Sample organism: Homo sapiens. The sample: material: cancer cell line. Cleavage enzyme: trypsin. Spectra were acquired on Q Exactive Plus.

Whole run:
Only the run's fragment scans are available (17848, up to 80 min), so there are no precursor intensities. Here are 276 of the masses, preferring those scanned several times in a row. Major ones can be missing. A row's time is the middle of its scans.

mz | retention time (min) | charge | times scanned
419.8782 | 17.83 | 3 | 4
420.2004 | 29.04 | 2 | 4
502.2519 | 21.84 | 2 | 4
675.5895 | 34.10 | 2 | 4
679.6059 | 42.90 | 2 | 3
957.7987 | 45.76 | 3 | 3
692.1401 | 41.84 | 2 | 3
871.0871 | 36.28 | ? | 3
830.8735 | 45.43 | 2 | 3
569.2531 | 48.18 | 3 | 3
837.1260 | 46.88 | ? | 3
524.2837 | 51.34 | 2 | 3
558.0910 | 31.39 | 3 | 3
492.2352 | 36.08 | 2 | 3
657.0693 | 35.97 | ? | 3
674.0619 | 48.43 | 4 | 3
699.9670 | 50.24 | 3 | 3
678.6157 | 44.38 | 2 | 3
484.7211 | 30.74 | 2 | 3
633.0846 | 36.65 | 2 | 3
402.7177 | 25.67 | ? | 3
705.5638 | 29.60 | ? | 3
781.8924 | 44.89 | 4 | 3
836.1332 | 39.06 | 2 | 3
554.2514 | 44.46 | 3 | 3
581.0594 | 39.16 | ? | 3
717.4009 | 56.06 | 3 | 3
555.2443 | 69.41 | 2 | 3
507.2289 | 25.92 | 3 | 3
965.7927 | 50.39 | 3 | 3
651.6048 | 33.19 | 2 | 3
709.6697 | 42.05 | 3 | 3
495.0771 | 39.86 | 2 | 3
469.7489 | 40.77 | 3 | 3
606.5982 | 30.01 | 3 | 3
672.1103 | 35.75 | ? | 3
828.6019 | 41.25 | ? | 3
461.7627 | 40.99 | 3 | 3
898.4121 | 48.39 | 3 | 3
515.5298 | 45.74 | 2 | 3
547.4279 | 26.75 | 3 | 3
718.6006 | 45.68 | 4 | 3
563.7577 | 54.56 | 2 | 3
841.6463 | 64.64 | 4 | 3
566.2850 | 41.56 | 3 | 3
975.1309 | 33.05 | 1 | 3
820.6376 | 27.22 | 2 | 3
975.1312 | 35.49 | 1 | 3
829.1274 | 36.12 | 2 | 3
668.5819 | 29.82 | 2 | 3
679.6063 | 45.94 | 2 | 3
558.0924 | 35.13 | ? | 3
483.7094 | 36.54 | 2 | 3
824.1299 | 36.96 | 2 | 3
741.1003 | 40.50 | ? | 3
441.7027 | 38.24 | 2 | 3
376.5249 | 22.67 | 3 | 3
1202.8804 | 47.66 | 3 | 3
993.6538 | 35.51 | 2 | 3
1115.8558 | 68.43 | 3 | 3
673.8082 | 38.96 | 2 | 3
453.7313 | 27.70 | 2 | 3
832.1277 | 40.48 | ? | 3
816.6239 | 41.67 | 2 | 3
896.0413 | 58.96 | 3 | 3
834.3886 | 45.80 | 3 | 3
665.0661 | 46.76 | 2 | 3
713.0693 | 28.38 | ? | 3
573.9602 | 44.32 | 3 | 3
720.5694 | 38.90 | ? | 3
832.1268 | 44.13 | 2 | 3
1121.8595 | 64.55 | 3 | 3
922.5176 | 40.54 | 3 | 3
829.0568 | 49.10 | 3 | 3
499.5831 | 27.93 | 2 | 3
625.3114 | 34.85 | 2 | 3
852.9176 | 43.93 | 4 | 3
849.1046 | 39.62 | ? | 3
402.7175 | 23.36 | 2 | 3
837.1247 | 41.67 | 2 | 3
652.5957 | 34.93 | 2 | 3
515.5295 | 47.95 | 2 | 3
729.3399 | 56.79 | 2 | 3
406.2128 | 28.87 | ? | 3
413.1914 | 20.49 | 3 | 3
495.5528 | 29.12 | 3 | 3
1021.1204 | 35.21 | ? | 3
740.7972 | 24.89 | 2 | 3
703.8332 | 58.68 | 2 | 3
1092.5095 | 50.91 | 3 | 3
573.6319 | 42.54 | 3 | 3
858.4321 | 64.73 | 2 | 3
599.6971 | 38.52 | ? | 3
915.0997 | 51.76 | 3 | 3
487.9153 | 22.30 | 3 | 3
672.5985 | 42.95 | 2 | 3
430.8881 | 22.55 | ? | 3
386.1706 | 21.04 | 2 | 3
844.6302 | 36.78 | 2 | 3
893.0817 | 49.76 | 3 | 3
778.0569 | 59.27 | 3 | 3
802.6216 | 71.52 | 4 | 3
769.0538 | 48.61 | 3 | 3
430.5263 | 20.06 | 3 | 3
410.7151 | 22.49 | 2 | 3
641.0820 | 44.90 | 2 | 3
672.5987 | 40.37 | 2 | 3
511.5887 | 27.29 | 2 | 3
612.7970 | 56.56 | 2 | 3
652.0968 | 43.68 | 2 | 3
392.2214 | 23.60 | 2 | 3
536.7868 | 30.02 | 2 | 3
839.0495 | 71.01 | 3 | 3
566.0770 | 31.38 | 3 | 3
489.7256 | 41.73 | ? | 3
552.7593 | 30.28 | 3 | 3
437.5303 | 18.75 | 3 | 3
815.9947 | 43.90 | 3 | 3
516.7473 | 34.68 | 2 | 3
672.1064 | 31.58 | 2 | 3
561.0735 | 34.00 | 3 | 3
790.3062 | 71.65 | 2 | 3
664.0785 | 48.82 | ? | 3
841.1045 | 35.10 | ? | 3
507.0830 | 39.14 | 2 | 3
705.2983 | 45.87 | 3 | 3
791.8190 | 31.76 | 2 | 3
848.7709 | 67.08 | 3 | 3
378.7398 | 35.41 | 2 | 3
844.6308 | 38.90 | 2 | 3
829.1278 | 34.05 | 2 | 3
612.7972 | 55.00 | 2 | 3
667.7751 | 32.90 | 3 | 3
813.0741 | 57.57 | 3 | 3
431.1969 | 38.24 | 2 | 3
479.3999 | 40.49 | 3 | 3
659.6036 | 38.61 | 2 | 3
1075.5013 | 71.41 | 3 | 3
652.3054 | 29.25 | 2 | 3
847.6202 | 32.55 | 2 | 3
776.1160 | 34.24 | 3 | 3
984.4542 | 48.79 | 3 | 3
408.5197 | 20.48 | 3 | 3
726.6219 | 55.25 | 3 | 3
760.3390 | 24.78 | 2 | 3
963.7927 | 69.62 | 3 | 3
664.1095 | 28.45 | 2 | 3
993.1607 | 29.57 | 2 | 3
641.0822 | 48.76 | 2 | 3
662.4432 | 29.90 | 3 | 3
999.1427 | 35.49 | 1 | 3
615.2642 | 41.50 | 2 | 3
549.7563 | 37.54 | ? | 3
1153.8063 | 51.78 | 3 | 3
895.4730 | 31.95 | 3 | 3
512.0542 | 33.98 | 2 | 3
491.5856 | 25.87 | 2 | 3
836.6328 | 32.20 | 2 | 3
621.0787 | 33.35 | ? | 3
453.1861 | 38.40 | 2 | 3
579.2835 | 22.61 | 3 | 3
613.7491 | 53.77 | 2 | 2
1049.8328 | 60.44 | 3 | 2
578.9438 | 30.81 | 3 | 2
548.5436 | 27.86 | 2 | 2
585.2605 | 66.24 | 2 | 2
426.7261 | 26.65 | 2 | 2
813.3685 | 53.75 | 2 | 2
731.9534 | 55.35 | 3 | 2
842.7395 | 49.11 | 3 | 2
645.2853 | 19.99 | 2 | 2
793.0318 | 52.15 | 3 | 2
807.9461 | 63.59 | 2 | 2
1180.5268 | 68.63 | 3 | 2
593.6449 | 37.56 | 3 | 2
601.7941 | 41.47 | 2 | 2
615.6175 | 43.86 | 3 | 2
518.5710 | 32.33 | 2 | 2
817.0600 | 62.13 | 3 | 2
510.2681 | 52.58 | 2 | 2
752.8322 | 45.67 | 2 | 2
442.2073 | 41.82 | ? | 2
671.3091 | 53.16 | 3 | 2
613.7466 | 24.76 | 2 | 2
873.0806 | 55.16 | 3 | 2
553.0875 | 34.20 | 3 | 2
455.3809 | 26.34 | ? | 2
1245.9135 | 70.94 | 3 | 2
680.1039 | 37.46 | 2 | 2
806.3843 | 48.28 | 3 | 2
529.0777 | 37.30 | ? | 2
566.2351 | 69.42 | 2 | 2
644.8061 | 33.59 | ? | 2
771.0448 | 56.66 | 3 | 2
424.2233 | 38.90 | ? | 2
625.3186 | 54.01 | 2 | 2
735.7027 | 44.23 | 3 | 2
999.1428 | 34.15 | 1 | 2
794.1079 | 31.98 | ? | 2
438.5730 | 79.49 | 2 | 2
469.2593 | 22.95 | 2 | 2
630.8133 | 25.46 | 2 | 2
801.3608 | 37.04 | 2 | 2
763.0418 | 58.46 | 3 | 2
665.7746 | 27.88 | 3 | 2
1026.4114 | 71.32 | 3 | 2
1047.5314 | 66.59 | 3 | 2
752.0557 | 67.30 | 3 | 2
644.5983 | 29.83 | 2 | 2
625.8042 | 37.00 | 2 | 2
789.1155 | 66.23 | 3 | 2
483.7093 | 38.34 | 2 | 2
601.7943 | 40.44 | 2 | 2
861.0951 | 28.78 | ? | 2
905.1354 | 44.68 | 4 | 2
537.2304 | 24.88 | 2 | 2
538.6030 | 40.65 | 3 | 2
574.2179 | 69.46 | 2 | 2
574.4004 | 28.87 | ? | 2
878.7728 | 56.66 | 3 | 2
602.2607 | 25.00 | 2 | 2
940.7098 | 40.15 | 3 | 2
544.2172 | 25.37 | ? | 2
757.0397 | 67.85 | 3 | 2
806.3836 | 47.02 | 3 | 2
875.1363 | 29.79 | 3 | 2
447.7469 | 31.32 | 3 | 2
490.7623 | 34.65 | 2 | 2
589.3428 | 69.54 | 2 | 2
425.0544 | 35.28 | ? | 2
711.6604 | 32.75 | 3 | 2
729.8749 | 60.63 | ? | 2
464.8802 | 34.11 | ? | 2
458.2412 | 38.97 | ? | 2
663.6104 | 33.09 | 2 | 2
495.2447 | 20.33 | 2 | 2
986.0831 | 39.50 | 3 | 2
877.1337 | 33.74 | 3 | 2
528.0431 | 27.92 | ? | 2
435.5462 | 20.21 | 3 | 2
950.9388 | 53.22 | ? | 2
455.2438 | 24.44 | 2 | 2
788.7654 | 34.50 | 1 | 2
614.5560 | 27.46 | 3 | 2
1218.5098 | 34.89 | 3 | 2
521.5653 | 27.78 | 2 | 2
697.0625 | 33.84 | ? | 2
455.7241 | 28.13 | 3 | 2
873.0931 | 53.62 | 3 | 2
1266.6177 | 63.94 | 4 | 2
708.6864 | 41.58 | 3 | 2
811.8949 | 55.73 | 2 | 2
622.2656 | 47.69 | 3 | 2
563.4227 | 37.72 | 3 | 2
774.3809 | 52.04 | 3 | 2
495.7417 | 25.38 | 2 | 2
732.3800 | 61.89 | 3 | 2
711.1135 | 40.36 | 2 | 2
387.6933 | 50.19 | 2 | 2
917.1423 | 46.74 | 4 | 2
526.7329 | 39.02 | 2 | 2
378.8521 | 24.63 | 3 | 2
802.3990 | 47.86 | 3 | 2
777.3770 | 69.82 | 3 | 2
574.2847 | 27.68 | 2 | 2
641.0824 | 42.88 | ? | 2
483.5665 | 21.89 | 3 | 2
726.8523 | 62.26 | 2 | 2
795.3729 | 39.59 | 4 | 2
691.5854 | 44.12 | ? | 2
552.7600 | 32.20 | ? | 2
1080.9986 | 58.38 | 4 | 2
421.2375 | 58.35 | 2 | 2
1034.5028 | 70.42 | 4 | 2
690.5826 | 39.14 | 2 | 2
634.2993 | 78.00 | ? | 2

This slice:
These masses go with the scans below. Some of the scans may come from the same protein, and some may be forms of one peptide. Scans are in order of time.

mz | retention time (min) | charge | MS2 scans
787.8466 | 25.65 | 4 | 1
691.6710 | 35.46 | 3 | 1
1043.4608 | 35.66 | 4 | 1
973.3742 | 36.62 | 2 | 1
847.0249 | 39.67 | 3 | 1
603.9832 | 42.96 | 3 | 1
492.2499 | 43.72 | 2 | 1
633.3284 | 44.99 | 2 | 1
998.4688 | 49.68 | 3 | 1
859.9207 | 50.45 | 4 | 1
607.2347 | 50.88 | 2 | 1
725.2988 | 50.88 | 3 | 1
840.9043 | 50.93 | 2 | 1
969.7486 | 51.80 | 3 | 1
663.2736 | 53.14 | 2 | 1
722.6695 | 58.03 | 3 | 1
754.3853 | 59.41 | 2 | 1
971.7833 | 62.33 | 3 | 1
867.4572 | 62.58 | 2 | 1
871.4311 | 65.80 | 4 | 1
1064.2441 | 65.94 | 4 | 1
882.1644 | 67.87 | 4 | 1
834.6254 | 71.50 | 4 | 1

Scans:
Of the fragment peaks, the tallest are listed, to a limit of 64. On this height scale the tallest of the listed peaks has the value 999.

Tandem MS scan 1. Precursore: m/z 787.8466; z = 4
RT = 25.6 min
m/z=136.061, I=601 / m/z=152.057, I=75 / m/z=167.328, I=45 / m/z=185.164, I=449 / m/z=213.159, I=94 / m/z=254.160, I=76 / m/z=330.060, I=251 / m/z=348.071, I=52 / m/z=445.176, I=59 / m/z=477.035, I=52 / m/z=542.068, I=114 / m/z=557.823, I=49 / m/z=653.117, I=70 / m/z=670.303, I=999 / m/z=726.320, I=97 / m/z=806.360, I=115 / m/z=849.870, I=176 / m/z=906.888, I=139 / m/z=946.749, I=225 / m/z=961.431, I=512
Putative peptide: LVPRPGS[+79.9663]GSSSGSSNSGSQPGSHPGSQSGSGER (10%); alternatively LVPRPGSGSSS[+79.9663]GSSNSGSQPGSHPGSQSGSGER (10%); alternatively LVPRPGSGSS[+79.9663]SGSSNSGSQPGSHPGSQSGSGER (10%); alternatively LVPRPGSGS[+79.9663]SSGSSNSGSQPGSHPGSQSGSGER (10%); alternatively something else (60%)
The peaks do not settle the modification site.
From: Mitogen-activated protein kinase kinase kinase kinase 4 (MAP4K4, O95819), if the peptide is right
Matched peaks (first sequence): 670.303 -> y14 2+; 961.431 -> y10; 185.164 -> a2; 849.870 -> y18 2+; 906.888 -> y19 2+; 806.360 -> y17 2+; 213.159 -> b2; 254.160 -> int PR

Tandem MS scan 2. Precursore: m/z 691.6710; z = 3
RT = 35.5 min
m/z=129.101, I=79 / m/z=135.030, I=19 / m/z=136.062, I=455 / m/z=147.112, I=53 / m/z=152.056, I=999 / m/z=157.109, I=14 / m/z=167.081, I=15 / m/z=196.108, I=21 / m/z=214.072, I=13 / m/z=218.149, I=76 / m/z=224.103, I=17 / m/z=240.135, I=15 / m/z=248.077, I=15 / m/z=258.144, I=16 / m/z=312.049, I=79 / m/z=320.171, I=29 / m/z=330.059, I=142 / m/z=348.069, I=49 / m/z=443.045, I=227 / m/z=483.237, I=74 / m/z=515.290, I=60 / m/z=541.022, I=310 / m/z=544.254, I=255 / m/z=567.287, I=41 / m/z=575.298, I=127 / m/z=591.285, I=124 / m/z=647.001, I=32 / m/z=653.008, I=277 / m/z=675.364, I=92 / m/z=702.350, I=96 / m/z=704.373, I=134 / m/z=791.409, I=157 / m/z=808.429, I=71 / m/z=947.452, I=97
Putative peptide: RYPSSISSS[+79.9663]PQKDLTQAK (65%); alternatively RYPSSISS[+79.9663]SPQKDLTQAK (15%); alternatively something else (20%)
The peaks do not settle the modification site.
From: Ubiquitin-associated protein 2-like (UBAP2L, Q14157)
Matched peaks (first sequence): 791.409 -> b7; 704.373 -> b6; 591.285 -> b5; 947.452 -> b9-H3PO4; 675.364 -> y6; 129.101 -> y1-H2O; 218.149 -> y2; 147.112 -> y1; 320.171 -> b2

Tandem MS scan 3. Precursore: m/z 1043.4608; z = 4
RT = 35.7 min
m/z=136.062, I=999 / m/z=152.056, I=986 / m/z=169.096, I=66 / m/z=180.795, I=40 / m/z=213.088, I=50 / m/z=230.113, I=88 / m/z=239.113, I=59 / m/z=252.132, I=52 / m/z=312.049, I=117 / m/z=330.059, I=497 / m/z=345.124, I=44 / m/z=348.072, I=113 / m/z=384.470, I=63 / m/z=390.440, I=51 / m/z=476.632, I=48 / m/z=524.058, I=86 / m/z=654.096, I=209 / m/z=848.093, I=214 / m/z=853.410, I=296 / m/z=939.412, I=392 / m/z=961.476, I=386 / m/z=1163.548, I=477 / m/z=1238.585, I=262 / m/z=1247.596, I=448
Putative peptide: TQS[+79.9663]EESRPQSLQQPATSTTETPAS[+79.9663]PAHTTPQTQSTSGR (10%); alternatively TQSEESRPQS[+79.9663]LQQPATSTTETPAS[+79.9663]PAHTTPQTQSTSGR (10%); alternatively TQSEES[+79.9663]RPQSLQQPATSTTETPAS[+79.9663]PAHTTPQTQSTSGR (5%); alternatively TQSEESRPQSLQQPATSTTET[+79.9663]PAS[+79.9663]PAHTTPQTQSTSGR (5%); alternatively something else (70%)
The peaks do not settle the modification site.
From: Cyclic AMP-dependent transcription factor ATF-2 (ATF2, P15336), if the peptide is right
Matched peaks (first sequence): 1163.548 -> y11; 1247.596 -> y25-H3PO4 2+; 961.476 -> y9; 853.410 -> y17-H3PO4 2+; 230.113 -> b2; 213.088 -> b2-NH3

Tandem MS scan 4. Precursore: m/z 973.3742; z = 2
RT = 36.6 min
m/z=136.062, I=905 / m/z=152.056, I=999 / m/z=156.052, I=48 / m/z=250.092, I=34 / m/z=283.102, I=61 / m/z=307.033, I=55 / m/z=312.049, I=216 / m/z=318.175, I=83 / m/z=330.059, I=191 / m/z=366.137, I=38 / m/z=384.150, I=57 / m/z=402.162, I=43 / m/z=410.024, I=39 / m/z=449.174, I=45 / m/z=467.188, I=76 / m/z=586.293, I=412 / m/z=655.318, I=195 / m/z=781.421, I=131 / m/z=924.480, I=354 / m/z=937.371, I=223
Putative peptide: EGNTTEDDFPSS[+79.9663]PGNGNK (85%); alternatively something else (15%)
From: Pre-mRNA-splicing regulator WTAP (WTAP, Q15007)
Matched peaks: 586.293 -> y6; 937.371 -> y9; 655.318 -> y7-H3PO4; 318.175 -> y3; 283.102 -> b3-H2O; 384.150 -> b4-H2O; 402.162 -> b4

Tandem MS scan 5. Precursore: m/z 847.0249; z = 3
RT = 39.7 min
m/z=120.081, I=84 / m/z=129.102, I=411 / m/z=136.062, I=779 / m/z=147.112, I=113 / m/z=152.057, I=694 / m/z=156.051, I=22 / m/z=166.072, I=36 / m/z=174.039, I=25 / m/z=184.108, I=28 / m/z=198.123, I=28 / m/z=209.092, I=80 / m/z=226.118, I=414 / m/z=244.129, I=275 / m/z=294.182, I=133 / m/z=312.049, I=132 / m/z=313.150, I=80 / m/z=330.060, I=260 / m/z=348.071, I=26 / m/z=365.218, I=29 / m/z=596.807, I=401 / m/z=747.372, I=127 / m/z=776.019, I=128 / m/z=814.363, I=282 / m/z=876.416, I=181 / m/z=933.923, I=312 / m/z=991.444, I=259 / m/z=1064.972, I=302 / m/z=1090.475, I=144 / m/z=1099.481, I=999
Putative peptide: DKS[+79.9663]FDDEESVDGNRPSSAASAFK (90%)
From: CLIP-associating protein 2 (CLASP2, O75122)
Matched peaks: 1099.481 -> y21-H3PO4 2+; 226.118 -> b2-H2O; 129.102 -> y1-H2O; 596.807 -> y12 2+; 933.923 -> y18 2+; 1064.972 -> y20 2+; 814.363 -> p-H3PO4 3+; 244.129 -> b2; 991.444 -> y19 2+; 876.416 -> y17 2+; 294.182 -> y2; 747.372 -> y15 2+; 147.112 -> y1; 120.081 -> Imm-F; 313.150 -> b3-H3PO4; 365.218 -> y3

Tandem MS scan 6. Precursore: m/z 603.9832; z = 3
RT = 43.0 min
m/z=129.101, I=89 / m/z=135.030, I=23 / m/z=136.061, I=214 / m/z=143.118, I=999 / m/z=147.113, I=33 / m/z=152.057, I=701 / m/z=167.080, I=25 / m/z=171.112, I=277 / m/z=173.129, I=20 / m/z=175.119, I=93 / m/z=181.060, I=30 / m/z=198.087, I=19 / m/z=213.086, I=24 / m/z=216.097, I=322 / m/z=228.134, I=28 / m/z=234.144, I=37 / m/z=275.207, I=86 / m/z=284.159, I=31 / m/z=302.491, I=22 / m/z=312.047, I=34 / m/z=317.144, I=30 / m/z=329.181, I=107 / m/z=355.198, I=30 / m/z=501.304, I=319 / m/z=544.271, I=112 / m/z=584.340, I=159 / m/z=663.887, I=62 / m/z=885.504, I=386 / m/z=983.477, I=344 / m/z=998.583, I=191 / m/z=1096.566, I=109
Putative peptide: GISQTNLITTVT[+79.9663]PEKK (95%)
From: Isoform 2 of Band 4.1-like protein 3 (EPB41L3, Q9Y2J2-2) (or a close relative)
Matched peaks: 143.118 -> a2; 885.504 -> y8-H3PO4; 983.477 -> y8; 216.097 -> int SQ; 501.304 -> y4; 171.112 -> b2; 998.583 -> y9-H3PO4; 584.340 -> y5-H3PO4; 1096.566 -> y9; 329.181 -> int ISQ; 129.101 -> y1-H2O; 275.207 -> y2; 663.887 -> y12-H3PO4 2+; 147.113 -> y1; 355.198 -> int PEK; 317.144 -> int SQT; 228.134 -> int NL; 198.087 -> int SQ-H2O

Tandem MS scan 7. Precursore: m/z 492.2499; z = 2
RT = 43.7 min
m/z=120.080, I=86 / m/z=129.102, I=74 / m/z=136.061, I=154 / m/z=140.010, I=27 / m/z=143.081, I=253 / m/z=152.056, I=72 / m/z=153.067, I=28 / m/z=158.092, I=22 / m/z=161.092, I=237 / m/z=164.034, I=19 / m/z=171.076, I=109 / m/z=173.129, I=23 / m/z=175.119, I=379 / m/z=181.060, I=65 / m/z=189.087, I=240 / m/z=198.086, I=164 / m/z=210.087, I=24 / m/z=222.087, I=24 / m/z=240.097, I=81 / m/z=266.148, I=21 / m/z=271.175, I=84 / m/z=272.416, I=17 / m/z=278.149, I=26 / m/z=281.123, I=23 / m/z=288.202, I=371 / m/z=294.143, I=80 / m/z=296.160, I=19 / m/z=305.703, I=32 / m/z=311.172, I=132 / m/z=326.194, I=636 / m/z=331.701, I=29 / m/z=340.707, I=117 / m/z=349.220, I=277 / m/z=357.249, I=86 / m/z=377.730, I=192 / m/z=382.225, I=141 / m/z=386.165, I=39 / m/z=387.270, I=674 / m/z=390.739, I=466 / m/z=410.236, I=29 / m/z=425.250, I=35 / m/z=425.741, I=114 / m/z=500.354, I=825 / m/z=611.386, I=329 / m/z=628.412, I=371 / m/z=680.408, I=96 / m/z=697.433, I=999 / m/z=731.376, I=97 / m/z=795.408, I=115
Putative peptide: STS[+79.9663]QLVLR (99%)
From: Phosphoinositide 3-kinase regulatory subunit 5 (PIK3R5, Q8WYR1)
Matched peaks: 697.433 -> y6-H3PO4; 500.354 -> y4; 387.270 -> y3; 175.119 -> y1; 288.202 -> y2; 628.412 -> y5; 611.386 -> y5-NH3; 349.220 -> y6-H3PO4 2+; 189.087 -> b2; 161.092 -> a2; 795.408 -> y6; 171.076 -> b2-H2O; 271.175 -> y2-NH3; 386.165 -> b4-H3PO4; 158.092 -> y1-NH3

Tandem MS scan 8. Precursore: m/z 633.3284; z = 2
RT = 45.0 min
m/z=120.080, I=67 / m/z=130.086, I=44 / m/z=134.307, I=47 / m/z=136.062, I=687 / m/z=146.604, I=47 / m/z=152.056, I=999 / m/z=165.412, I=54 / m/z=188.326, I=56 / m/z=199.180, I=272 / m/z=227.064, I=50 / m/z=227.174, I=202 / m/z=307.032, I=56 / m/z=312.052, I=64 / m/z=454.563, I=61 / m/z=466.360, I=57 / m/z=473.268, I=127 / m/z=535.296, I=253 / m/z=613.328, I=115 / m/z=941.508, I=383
Putative peptide: ILSLQAS[+79.9663]PTQK (85%); alternatively something else (15%)
From: Transcription initiation factor TFIID subunit 4B (TAF4B, Q92750)
Matched peaks: 941.508 -> y9-H3PO4; 199.180 -> a2; 227.174 -> b2; 473.268 -> y4; 613.328 -> y6-H3PO4; 130.086 -> y1-NH3

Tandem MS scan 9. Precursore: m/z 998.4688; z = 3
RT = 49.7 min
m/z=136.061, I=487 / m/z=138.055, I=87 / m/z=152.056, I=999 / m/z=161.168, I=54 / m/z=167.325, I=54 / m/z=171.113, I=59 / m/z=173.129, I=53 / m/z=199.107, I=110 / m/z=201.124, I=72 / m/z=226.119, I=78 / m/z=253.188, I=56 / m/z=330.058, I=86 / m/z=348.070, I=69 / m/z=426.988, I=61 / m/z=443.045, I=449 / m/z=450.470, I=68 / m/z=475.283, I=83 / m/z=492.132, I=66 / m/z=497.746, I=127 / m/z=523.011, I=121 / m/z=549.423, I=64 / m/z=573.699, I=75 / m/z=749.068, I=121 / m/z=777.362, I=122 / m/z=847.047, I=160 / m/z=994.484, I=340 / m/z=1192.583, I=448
Putative peptide: not identified

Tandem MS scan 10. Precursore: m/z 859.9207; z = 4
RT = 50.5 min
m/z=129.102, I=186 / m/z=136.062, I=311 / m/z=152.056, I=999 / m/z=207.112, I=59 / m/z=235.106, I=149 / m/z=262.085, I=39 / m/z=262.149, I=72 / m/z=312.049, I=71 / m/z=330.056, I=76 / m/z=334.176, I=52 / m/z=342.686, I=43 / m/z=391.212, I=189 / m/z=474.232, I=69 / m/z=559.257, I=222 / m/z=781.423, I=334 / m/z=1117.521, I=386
Putative peptide: SFVKPPS[+79.9663]LANLDKVNSNSLDLPSSSDTTHASK (20%); alternatively SFVKPPSLANLDKVNSNS[+79.9663]LDLPSSSDTTHASK (20%); alternatively SFVKPPSLANLDKVNS[+79.9663]NSLDLPSSSDTTHASK (20%); alternatively something else (40%)
The peaks do not settle the modification site.
From: Neuron navigator 1 (NAV1, Q8NEY1), if the peptide is right
Matched peaks (first sequence): 1117.521 -> y11; 559.257 -> y11 2+; 129.102 -> y1-H2O; 235.106 -> b2; 207.112 -> a2; 334.176 -> b3

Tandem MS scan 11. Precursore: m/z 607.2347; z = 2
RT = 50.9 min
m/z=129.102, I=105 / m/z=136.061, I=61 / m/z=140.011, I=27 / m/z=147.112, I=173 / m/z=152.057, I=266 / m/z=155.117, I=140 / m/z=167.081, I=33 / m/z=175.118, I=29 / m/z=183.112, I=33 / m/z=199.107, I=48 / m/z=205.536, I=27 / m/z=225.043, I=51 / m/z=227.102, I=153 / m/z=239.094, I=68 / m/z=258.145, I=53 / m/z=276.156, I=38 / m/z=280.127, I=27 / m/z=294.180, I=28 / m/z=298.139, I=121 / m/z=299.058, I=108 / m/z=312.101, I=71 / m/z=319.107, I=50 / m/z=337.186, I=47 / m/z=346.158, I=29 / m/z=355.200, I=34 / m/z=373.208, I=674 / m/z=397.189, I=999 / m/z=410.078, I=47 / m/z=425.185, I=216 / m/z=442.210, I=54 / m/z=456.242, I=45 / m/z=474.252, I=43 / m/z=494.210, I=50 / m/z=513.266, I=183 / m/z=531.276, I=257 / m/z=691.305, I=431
Putative peptide: [-17.0265]-QMS[+79.9663]LC[+57.0215]GTPEK (99%)
From: Ubiquitin carboxyl-terminal hydrolase 24 (USP24, Q9UPU5)
Matched peaks: 373.208 -> y3; 691.305 -> y6; 531.276 -> y5; 425.185 -> b4-H3PO4; 513.266 -> y5-H2O; 147.112 -> y1; 227.102 -> int PE; 129.102 -> y1-H2O; 312.101 -> b3-H3PO4; 258.145 -> y2-H2O; 319.107 -> int C[+57.0215]GT; 199.107 -> int TP; 410.078 -> b3; 456.242 -> y4-H2O; 474.252 -> y4; 276.156 -> y2; 355.200 -> y3-H2O; 346.158 -> y6 2+

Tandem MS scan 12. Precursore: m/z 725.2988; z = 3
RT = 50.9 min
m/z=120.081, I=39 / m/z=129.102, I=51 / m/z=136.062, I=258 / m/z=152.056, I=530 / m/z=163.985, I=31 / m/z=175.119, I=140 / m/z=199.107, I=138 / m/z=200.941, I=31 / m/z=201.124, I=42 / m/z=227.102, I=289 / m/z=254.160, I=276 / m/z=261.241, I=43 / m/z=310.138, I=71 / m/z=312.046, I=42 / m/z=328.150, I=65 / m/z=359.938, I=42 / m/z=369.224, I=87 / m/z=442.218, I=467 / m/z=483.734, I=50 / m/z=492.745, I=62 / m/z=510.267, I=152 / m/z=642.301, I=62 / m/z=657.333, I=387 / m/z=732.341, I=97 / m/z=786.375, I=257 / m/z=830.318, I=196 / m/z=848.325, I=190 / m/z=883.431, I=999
Putative peptide: RPTSTSS[+79.9663]S[+79.9663]PETPEFSTFR (15%); alternatively RPTS[+79.9663]TSSS[+79.9663]PETPEFSTFR (15%); alternatively RPTSTS[+79.9663]SS[+79.9663]PETPEFSTFR (10%); alternatively RPT[+79.9663]STSSS[+79.9663]PETPEFSTFR (10%); alternatively something else (50%)
The peaks do not settle the modification site.
From: Protein HIDE1 (HIDE1, A8MVS5), if the peptide is right
Matched peaks (first sequence): 883.431 -> y7; 442.218 -> y7 2+; 657.333 -> y5; 227.102 -> int PE; 254.160 -> b2; 786.375 -> y6; 510.267 -> y4; 175.119 -> y1; 199.107 -> int PT; 310.138 -> int PET-H2O; 328.150 -> int PET; 492.745 -> y8 2+; 483.734 -> y8-H2O 2+; 120.081 -> Imm-F

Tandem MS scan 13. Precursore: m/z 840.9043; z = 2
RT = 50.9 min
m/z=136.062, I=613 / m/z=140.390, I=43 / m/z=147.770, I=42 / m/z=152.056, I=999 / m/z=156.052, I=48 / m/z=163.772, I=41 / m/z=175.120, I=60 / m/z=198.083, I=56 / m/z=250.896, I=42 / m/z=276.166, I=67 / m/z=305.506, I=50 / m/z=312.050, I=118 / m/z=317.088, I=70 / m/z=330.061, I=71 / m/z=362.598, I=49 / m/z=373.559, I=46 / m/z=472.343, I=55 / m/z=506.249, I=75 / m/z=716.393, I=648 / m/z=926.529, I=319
Putative peptide: LSQMQS[+79.9663]PIPLTETR (85%); alternatively something else (15%)
From: Cytoplasmic tRNA 2-thiolation protein 2 (CTU2, Q2VPK5)
Matched peaks: 716.393 -> y6; 926.529 -> y8; 276.166 -> y2; 175.120 -> y1

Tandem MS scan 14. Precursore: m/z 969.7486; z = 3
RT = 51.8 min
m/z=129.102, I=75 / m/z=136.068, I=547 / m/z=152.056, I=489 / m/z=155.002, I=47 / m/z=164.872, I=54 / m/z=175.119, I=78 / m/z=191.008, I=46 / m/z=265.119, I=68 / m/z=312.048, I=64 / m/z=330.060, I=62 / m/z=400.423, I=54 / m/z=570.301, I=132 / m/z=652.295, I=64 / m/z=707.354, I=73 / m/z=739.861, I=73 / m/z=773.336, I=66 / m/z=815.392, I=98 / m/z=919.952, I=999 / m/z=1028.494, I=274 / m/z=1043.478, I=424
Putative peptide: EY[+79.9663]YSTESEPLTNGGQKPSSSDTFFR (15%); alternatively EYY[+79.9663]STESEPLTNGGQKPSSSDTFFR (15%); alternatively EYYS[+79.9663]TESEPLTNGGQKPSSSDTFFR (15%); alternatively EYYSTES[+79.9663]EPLTNGGQKPSSSDTFFR (10%); alternatively something else (45%)
The peaks do not settle the modification site.
From: Bridge-like lipid transfer protein family member 3B (BLTP3B, A0JNW5), if the peptide is right
Matched peaks (first sequence): 919.952 -> y17 2+; 1043.478 -> y9; 570.301 -> y4; 175.119 -> y1

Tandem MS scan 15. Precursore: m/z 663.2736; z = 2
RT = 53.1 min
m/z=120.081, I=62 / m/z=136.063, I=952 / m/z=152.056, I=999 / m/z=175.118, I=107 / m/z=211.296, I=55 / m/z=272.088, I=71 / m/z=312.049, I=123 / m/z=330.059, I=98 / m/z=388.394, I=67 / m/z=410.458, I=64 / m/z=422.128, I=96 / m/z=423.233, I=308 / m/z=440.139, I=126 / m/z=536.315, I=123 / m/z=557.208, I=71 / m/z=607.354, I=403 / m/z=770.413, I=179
Putative peptide: EGS[+79.9663]DSYAITFR (70%); alternatively EGSDS[+79.9663]YAITFR (30%)
The peaks do not settle the modification site.
From: 1-phosphatidylinositol 4,5-bisphosphate phosphodiesterase gamma-2 (PLCG2, P16885)
Matched peaks (first sequence): 607.354 -> y5; 423.233 -> y3; 770.413 -> y6; 536.315 -> y4; 175.118 -> y1; 120.081 -> Imm-F

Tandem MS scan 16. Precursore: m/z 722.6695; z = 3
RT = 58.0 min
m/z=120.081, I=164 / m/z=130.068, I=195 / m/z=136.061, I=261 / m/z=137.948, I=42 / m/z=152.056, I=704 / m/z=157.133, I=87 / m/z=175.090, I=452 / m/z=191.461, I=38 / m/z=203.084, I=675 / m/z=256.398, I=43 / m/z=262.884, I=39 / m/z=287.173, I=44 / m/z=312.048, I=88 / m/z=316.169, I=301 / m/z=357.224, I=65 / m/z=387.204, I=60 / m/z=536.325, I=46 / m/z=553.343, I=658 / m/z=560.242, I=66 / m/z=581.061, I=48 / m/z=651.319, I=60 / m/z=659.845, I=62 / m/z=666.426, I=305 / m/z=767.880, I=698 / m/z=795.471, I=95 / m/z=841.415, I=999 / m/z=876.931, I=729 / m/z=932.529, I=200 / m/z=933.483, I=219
Putative peptide: MALAFSEQEEHELPVLS[+79.9663]R (99%)
From: SAM and SH3 domain-containing protein 3 (SASH3, O75995)
Matched peaks: 841.415 -> y14-H3PO4 2+; 876.931 -> y15-H3PO4 2+; 767.880 -> y13-H3PO4 2+; 203.084 -> b2; 553.343 -> y5-H3PO4; 175.090 -> a2; 666.426 -> y6-H3PO4; 316.169 -> b3; 933.483 -> y16-H3PO4 2+; 932.529 -> y8-H3PO4; 120.081 -> Imm-F; 795.471 -> y7-H3PO4; 357.224 -> y3-H3PO4; 659.845 -> y11-H3PO4 2+; 387.204 -> b4; 651.319 -> y5

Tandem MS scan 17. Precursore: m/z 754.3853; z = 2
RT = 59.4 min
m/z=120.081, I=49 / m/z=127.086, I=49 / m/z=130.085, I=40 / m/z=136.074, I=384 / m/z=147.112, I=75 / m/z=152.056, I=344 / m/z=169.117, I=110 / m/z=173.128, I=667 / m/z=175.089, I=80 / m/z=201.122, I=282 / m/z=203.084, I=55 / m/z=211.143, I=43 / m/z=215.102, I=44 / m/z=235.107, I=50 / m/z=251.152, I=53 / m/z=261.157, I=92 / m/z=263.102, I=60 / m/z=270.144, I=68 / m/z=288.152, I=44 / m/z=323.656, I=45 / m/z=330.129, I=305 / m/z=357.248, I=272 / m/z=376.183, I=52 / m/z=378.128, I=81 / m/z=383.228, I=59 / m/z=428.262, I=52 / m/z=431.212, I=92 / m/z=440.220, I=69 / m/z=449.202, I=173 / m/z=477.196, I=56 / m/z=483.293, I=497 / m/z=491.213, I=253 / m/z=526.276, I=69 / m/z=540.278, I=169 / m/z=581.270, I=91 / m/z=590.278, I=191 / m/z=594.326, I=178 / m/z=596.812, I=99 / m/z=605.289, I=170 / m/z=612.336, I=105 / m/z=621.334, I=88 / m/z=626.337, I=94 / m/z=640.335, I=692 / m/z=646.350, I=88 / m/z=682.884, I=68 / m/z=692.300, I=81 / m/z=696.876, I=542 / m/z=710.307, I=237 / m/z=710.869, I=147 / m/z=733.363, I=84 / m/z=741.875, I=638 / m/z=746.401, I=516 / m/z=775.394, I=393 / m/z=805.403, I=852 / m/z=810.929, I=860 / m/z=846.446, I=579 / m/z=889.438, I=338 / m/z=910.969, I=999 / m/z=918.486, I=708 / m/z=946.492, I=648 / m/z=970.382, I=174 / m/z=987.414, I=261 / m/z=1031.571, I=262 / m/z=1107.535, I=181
Putative peptide: YATPASALAGESLEK (90%)
From: Leucine-rich repeat-containing protein 53 (LRRC53, A6NM62)
Matched peaks: 775.394 -> b8; 136.074 -> Imm-Y; 733.363 -> y7; 147.112 -> y1; 235.107 -> b2; 130.085 -> y1-NH3

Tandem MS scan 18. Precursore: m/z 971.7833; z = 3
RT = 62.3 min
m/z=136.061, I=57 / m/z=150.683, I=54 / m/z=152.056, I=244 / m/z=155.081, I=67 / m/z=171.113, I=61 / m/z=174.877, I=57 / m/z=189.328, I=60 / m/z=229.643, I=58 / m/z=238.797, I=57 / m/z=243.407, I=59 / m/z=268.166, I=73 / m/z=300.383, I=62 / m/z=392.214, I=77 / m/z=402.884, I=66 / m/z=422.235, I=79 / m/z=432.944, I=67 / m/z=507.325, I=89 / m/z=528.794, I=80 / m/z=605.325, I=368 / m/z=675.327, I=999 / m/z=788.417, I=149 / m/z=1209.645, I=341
Putative peptide: QS[+79.9663]PPLEVSDGEADGLEPGPGLLPGETGSK (45%); alternatively QSPPLEVS[+79.9663]DGEADGLEPGPGLLPGETGSK (15%); alternatively something else (40%)
The peaks do not settle the modification site.
From: Transcription factor PU.1 (SPI1, P17947), if the peptide is right
Matched peaks (first sequence): 675.327 -> y7; 605.325 -> y13 2+; 1209.645 -> y13; 788.417 -> y8; 392.214 -> y4; 268.166 -> int PGL; 155.081 -> int PG; 171.113 -> int GL

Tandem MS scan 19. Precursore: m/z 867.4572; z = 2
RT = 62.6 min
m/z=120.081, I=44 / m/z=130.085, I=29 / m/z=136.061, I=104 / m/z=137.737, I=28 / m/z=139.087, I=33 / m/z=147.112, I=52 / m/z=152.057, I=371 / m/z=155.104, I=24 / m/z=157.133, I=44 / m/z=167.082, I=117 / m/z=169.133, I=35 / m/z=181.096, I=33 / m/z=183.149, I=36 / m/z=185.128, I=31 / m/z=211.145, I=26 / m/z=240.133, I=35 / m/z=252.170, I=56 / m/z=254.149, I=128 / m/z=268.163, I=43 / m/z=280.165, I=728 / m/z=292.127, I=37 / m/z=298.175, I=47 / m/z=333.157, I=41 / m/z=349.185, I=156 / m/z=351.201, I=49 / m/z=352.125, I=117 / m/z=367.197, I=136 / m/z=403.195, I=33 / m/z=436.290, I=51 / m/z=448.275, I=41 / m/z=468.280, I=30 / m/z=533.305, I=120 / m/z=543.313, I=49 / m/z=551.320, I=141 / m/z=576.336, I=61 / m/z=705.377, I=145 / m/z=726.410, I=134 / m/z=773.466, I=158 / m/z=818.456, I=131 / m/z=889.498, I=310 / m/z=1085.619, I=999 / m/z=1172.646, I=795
Putative peptide: ALS[+79.9663]PLSPVAIEQTSLK (99%)
From: Zinc finger protein 521 (ZNF521, Q96K83)
Matched peaks: 1085.619 -> y10; 1172.646 -> y11; 280.165 -> int PLS-H2O; 889.498 -> y8; 705.377 -> y6; 551.320 -> b6-H3PO4; 726.410 -> y14-H3PO4 2+; 818.456 -> y7; 254.149 -> b3-H3PO4; 352.125 -> b3; 576.336 -> y5; 147.112 -> y1; 543.313 -> y10 2+; 351.201 -> b4-H3PO4; 298.175 -> int PLS; 157.133 -> a2; 268.163 -> int PVA; 448.275 -> y4; 183.149 -> int PL-CO; 185.128 -> b2; 130.085 -> y1-NH3; 211.145 -> int PL

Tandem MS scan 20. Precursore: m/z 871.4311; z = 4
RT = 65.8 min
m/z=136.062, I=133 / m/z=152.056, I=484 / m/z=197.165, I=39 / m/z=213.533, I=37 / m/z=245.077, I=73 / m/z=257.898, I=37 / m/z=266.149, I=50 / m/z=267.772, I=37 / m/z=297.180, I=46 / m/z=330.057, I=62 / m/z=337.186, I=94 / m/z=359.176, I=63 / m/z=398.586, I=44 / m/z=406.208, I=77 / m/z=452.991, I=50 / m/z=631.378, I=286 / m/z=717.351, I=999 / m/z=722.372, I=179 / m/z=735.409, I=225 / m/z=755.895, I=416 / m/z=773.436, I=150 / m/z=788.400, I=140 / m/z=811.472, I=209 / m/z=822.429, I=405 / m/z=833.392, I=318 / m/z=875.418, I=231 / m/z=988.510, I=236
Putative peptide: DEVVS[+79.9663]PLPSALQGPSGSLSAPPAASVISAPPSSSSR (55%); alternatively something else (45%)
From: 7SK snRNA methylphosphate capping enzyme (MEPCE, Q7L2J0), if the peptide is right
Matched peaks: 717.351 -> y7; 755.895 -> y16 2+; 988.510 -> y10; 875.418 -> y9; 722.372 -> b7-H3PO4; 788.400 -> y8; 337.186 -> int APPA; 245.077 -> b2; 359.176 -> y7 2+; 266.149 -> int APP

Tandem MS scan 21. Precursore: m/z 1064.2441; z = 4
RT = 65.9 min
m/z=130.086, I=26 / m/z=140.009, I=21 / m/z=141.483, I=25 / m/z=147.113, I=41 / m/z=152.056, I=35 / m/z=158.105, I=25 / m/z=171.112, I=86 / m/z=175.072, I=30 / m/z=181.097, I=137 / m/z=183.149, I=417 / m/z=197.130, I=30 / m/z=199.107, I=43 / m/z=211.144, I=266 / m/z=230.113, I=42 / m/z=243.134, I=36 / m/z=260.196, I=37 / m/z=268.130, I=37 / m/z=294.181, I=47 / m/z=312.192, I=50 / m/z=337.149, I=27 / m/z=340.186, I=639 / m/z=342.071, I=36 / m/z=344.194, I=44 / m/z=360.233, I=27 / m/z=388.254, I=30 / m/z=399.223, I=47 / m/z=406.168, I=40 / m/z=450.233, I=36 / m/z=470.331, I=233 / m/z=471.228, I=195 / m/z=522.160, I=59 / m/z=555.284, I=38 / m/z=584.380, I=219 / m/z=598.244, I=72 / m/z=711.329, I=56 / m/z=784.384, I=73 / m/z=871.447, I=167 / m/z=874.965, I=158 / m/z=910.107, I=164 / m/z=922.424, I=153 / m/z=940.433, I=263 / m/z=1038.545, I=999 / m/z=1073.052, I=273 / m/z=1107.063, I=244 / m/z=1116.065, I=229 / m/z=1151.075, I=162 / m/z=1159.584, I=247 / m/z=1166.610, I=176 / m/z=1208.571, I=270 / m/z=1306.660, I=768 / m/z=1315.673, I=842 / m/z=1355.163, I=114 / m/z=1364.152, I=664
Putative peptide: SSS[+79.9663]PTSSLTQPIEMPTLSSS[+79.9663]PTEERPTVGPGQQDNPLLK (65%); alternatively something else (35%)
From: Lysine-specific demethylase 3B (KDM3B, Q7LBC6), if the peptide is right
Matched peaks: 1038.545 -> y19 2+; 1315.673 -> y25-H3PO4 2+; 340.186 -> int PIE; 1073.052 -> y20-H3PO4 2+; 470.331 -> y4; 584.380 -> y5; 471.228 -> int PIEM; 1166.610 -> y11; 910.107 -> y25 3+; 874.965 -> y16 2+; 522.160 -> b5-H2O; 312.192 -> int PTL; 399.223 -> int PTLS; 294.181 -> int PTL-H2O; 147.113 -> y1; 260.196 -> y2; 342.071 -> b3; 175.072 -> b2; 130.086 -> y1-NH3

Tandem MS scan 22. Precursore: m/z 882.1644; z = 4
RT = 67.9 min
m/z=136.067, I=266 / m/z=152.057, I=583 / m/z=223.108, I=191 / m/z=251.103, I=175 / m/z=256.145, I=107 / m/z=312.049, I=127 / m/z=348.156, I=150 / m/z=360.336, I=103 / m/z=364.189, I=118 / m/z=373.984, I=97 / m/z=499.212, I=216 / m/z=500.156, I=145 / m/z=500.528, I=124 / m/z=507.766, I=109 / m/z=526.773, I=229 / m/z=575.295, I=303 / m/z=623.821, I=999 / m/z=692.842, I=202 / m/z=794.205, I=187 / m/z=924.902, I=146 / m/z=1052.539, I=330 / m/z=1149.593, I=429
Putative peptide: SYIEGYVPSQADVAVFEAVSS[+79.9663]PPPADLC[+57.0215]HALR (25%); alternatively SYIEGYVPS[+79.9663]QADVAVFEAVSSPPPADLC[+57.0215]HALR (10%); alternatively SYIEGY[+79.9663]VPSQADVAVFEAVSSPPPADLC[+57.0215]HALR (10%); alternatively SYIEGYVPSQADVAVFEAVS[+79.9663]SPPPADLC[+57.0215]HALR (10%); alternatively something else (45%)
The peaks do not settle the modification site.
From: Elongation factor 1-beta (EEF1B2, P24534), if the peptide is right
Matched peaks (first sequence): 623.821 -> y11 2+; 1149.593 -> y10; 1052.539 -> y9; 575.295 -> y10 2+; 526.773 -> y9 2+; 223.108 -> a2; 251.103 -> b2; 348.156 -> int FEA; 364.189 -> b3

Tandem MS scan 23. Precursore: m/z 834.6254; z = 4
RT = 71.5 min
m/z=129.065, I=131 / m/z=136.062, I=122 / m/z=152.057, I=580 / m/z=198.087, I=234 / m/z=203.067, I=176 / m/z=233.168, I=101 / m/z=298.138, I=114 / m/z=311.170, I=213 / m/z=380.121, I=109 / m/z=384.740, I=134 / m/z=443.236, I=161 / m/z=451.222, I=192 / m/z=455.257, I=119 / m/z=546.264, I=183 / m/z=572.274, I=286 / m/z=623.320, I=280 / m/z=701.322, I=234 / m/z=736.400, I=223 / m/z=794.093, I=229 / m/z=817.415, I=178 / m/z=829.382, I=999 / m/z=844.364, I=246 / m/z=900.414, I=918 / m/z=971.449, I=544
Putative peptide: DSLGDFIEHYAQLGPSS[+79.9663]PEQLAAGAEEGGGPR (40%); alternatively DSLGDFIEHYAQLGPS[+79.9663]SPEQLAAGAEEGGGPR (10%); alternatively DSLGDFIEHY[+79.9663]AQLGPSSPEQLAAGAEEGGGPR (10%); alternatively something else (40%)
The peaks do not settle the modification site.
From: Transcriptional regulator protein Pur-beta (PURB, Q96QR8), if the peptide is right
Matched peaks (first sequence): 829.382 -> y9; 900.414 -> y10; 971.449 -> y11; 572.274 -> y6; 701.322 -> y7; 203.067 -> b2; 443.236 -> y5; 129.065 -> int AG; 298.138 -> b3-H2O

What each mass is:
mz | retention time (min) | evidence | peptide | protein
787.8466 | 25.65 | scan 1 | LVPRPGS[+79.9663]GSSSGSSNSGSQPGSHPGSQSGSGER (only a guess) | MAP4K4, if the peptide is right
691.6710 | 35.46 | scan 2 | RYPSSISSS[+79.9663]PQKDLTQAK (site uncertain) | UBAP2L
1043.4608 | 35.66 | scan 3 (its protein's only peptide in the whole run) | TQS[+79.9663]EESRPQSLQQPATSTTETPAS[+79.9663]PAHTTPQTQSTSGR (only a guess) | ATF2, if the peptide is right (rests on one peptide)
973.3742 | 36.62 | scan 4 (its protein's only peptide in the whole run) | EGNTTEDDFPSS[+79.9663]PGNGNK | WTAP (rests on one peptide)
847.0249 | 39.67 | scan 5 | DKS[+79.9663]FDDEESVDGNRPSSAASAFK | CLASP2
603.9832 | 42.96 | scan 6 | GISQTNLITTVT[+79.9663]PEKK | EPB41L3 (or a close relative)
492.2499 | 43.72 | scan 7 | STS[+79.9663]QLVLR | PIK3R5
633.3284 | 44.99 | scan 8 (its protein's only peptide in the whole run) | ILSLQAS[+79.9663]PTQK | TAF4B (rests on one peptide)
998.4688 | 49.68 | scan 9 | unknown | -
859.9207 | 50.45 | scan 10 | SFVKPPS[+79.9663]LANLDKVNSNSLDLPSSSDTTHASK (only a guess) | NAV1, if the peptide is right
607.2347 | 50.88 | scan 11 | [-17.0265]-QMS[+79.9663]LC[+57.0215]GTPEK | USP24
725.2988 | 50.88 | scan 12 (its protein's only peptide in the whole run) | RPTSTSS[+79.9663]S[+79.9663]PETPEFSTFR (only a guess) | HIDE1, if the peptide is right (rests on one peptide)
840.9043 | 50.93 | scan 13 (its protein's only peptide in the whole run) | LSQMQS[+79.9663]PIPLTETR | CTU2 (rests on one peptide)
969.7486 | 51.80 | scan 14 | EY[+79.9663]YSTESEPLTNGGQKPSSSDTFFR (only a guess) | BLTP3B, if the peptide is right
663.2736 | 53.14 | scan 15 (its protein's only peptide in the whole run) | EGS[+79.9663]DSYAITFR (site uncertain) | PLCG2 (rests on one peptide)
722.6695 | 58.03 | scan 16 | MALAFSEQEEHELPVLS[+79.9663]R | SASH3
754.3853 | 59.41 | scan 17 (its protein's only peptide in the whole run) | YATPASALAGESLEK | LRRC53 (rests on one peptide)
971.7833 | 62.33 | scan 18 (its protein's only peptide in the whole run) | QS[+79.9663]PPLEVSDGEADGLEPGPGLLPGETGSK (only a guess) | SPI1, if the peptide is right (rests on one peptide)
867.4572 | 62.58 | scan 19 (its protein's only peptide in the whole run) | ALS[+79.9663]PLSPVAIEQTSLK | ZNF521 (rests on one peptide)
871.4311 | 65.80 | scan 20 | DEVVS[+79.9663]PLPSALQGPSGSLSAPPAASVISAPPSSSSR (uncertain) | MEPCE, if the peptide is right
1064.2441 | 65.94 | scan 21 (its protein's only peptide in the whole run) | SSS[+79.9663]PTSSLTQPIEMPTLSSS[+79.9663]PTEERPTVGPGQQDNPLLK (uncertain) | KDM3B, if the peptide is right (rests on one peptide)
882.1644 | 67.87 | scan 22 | SYIEGYVPSQADVAVFEAVSS[+79.9663]PPPADLC[+57.0215]HALR (only a guess) | EEF1B2, if the peptide is right
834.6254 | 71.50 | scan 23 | DSLGDFIEHYAQLGPSS[+79.9663]PEQLAAGAEEGGGPR (only a guess) | PURB, if the peptide is right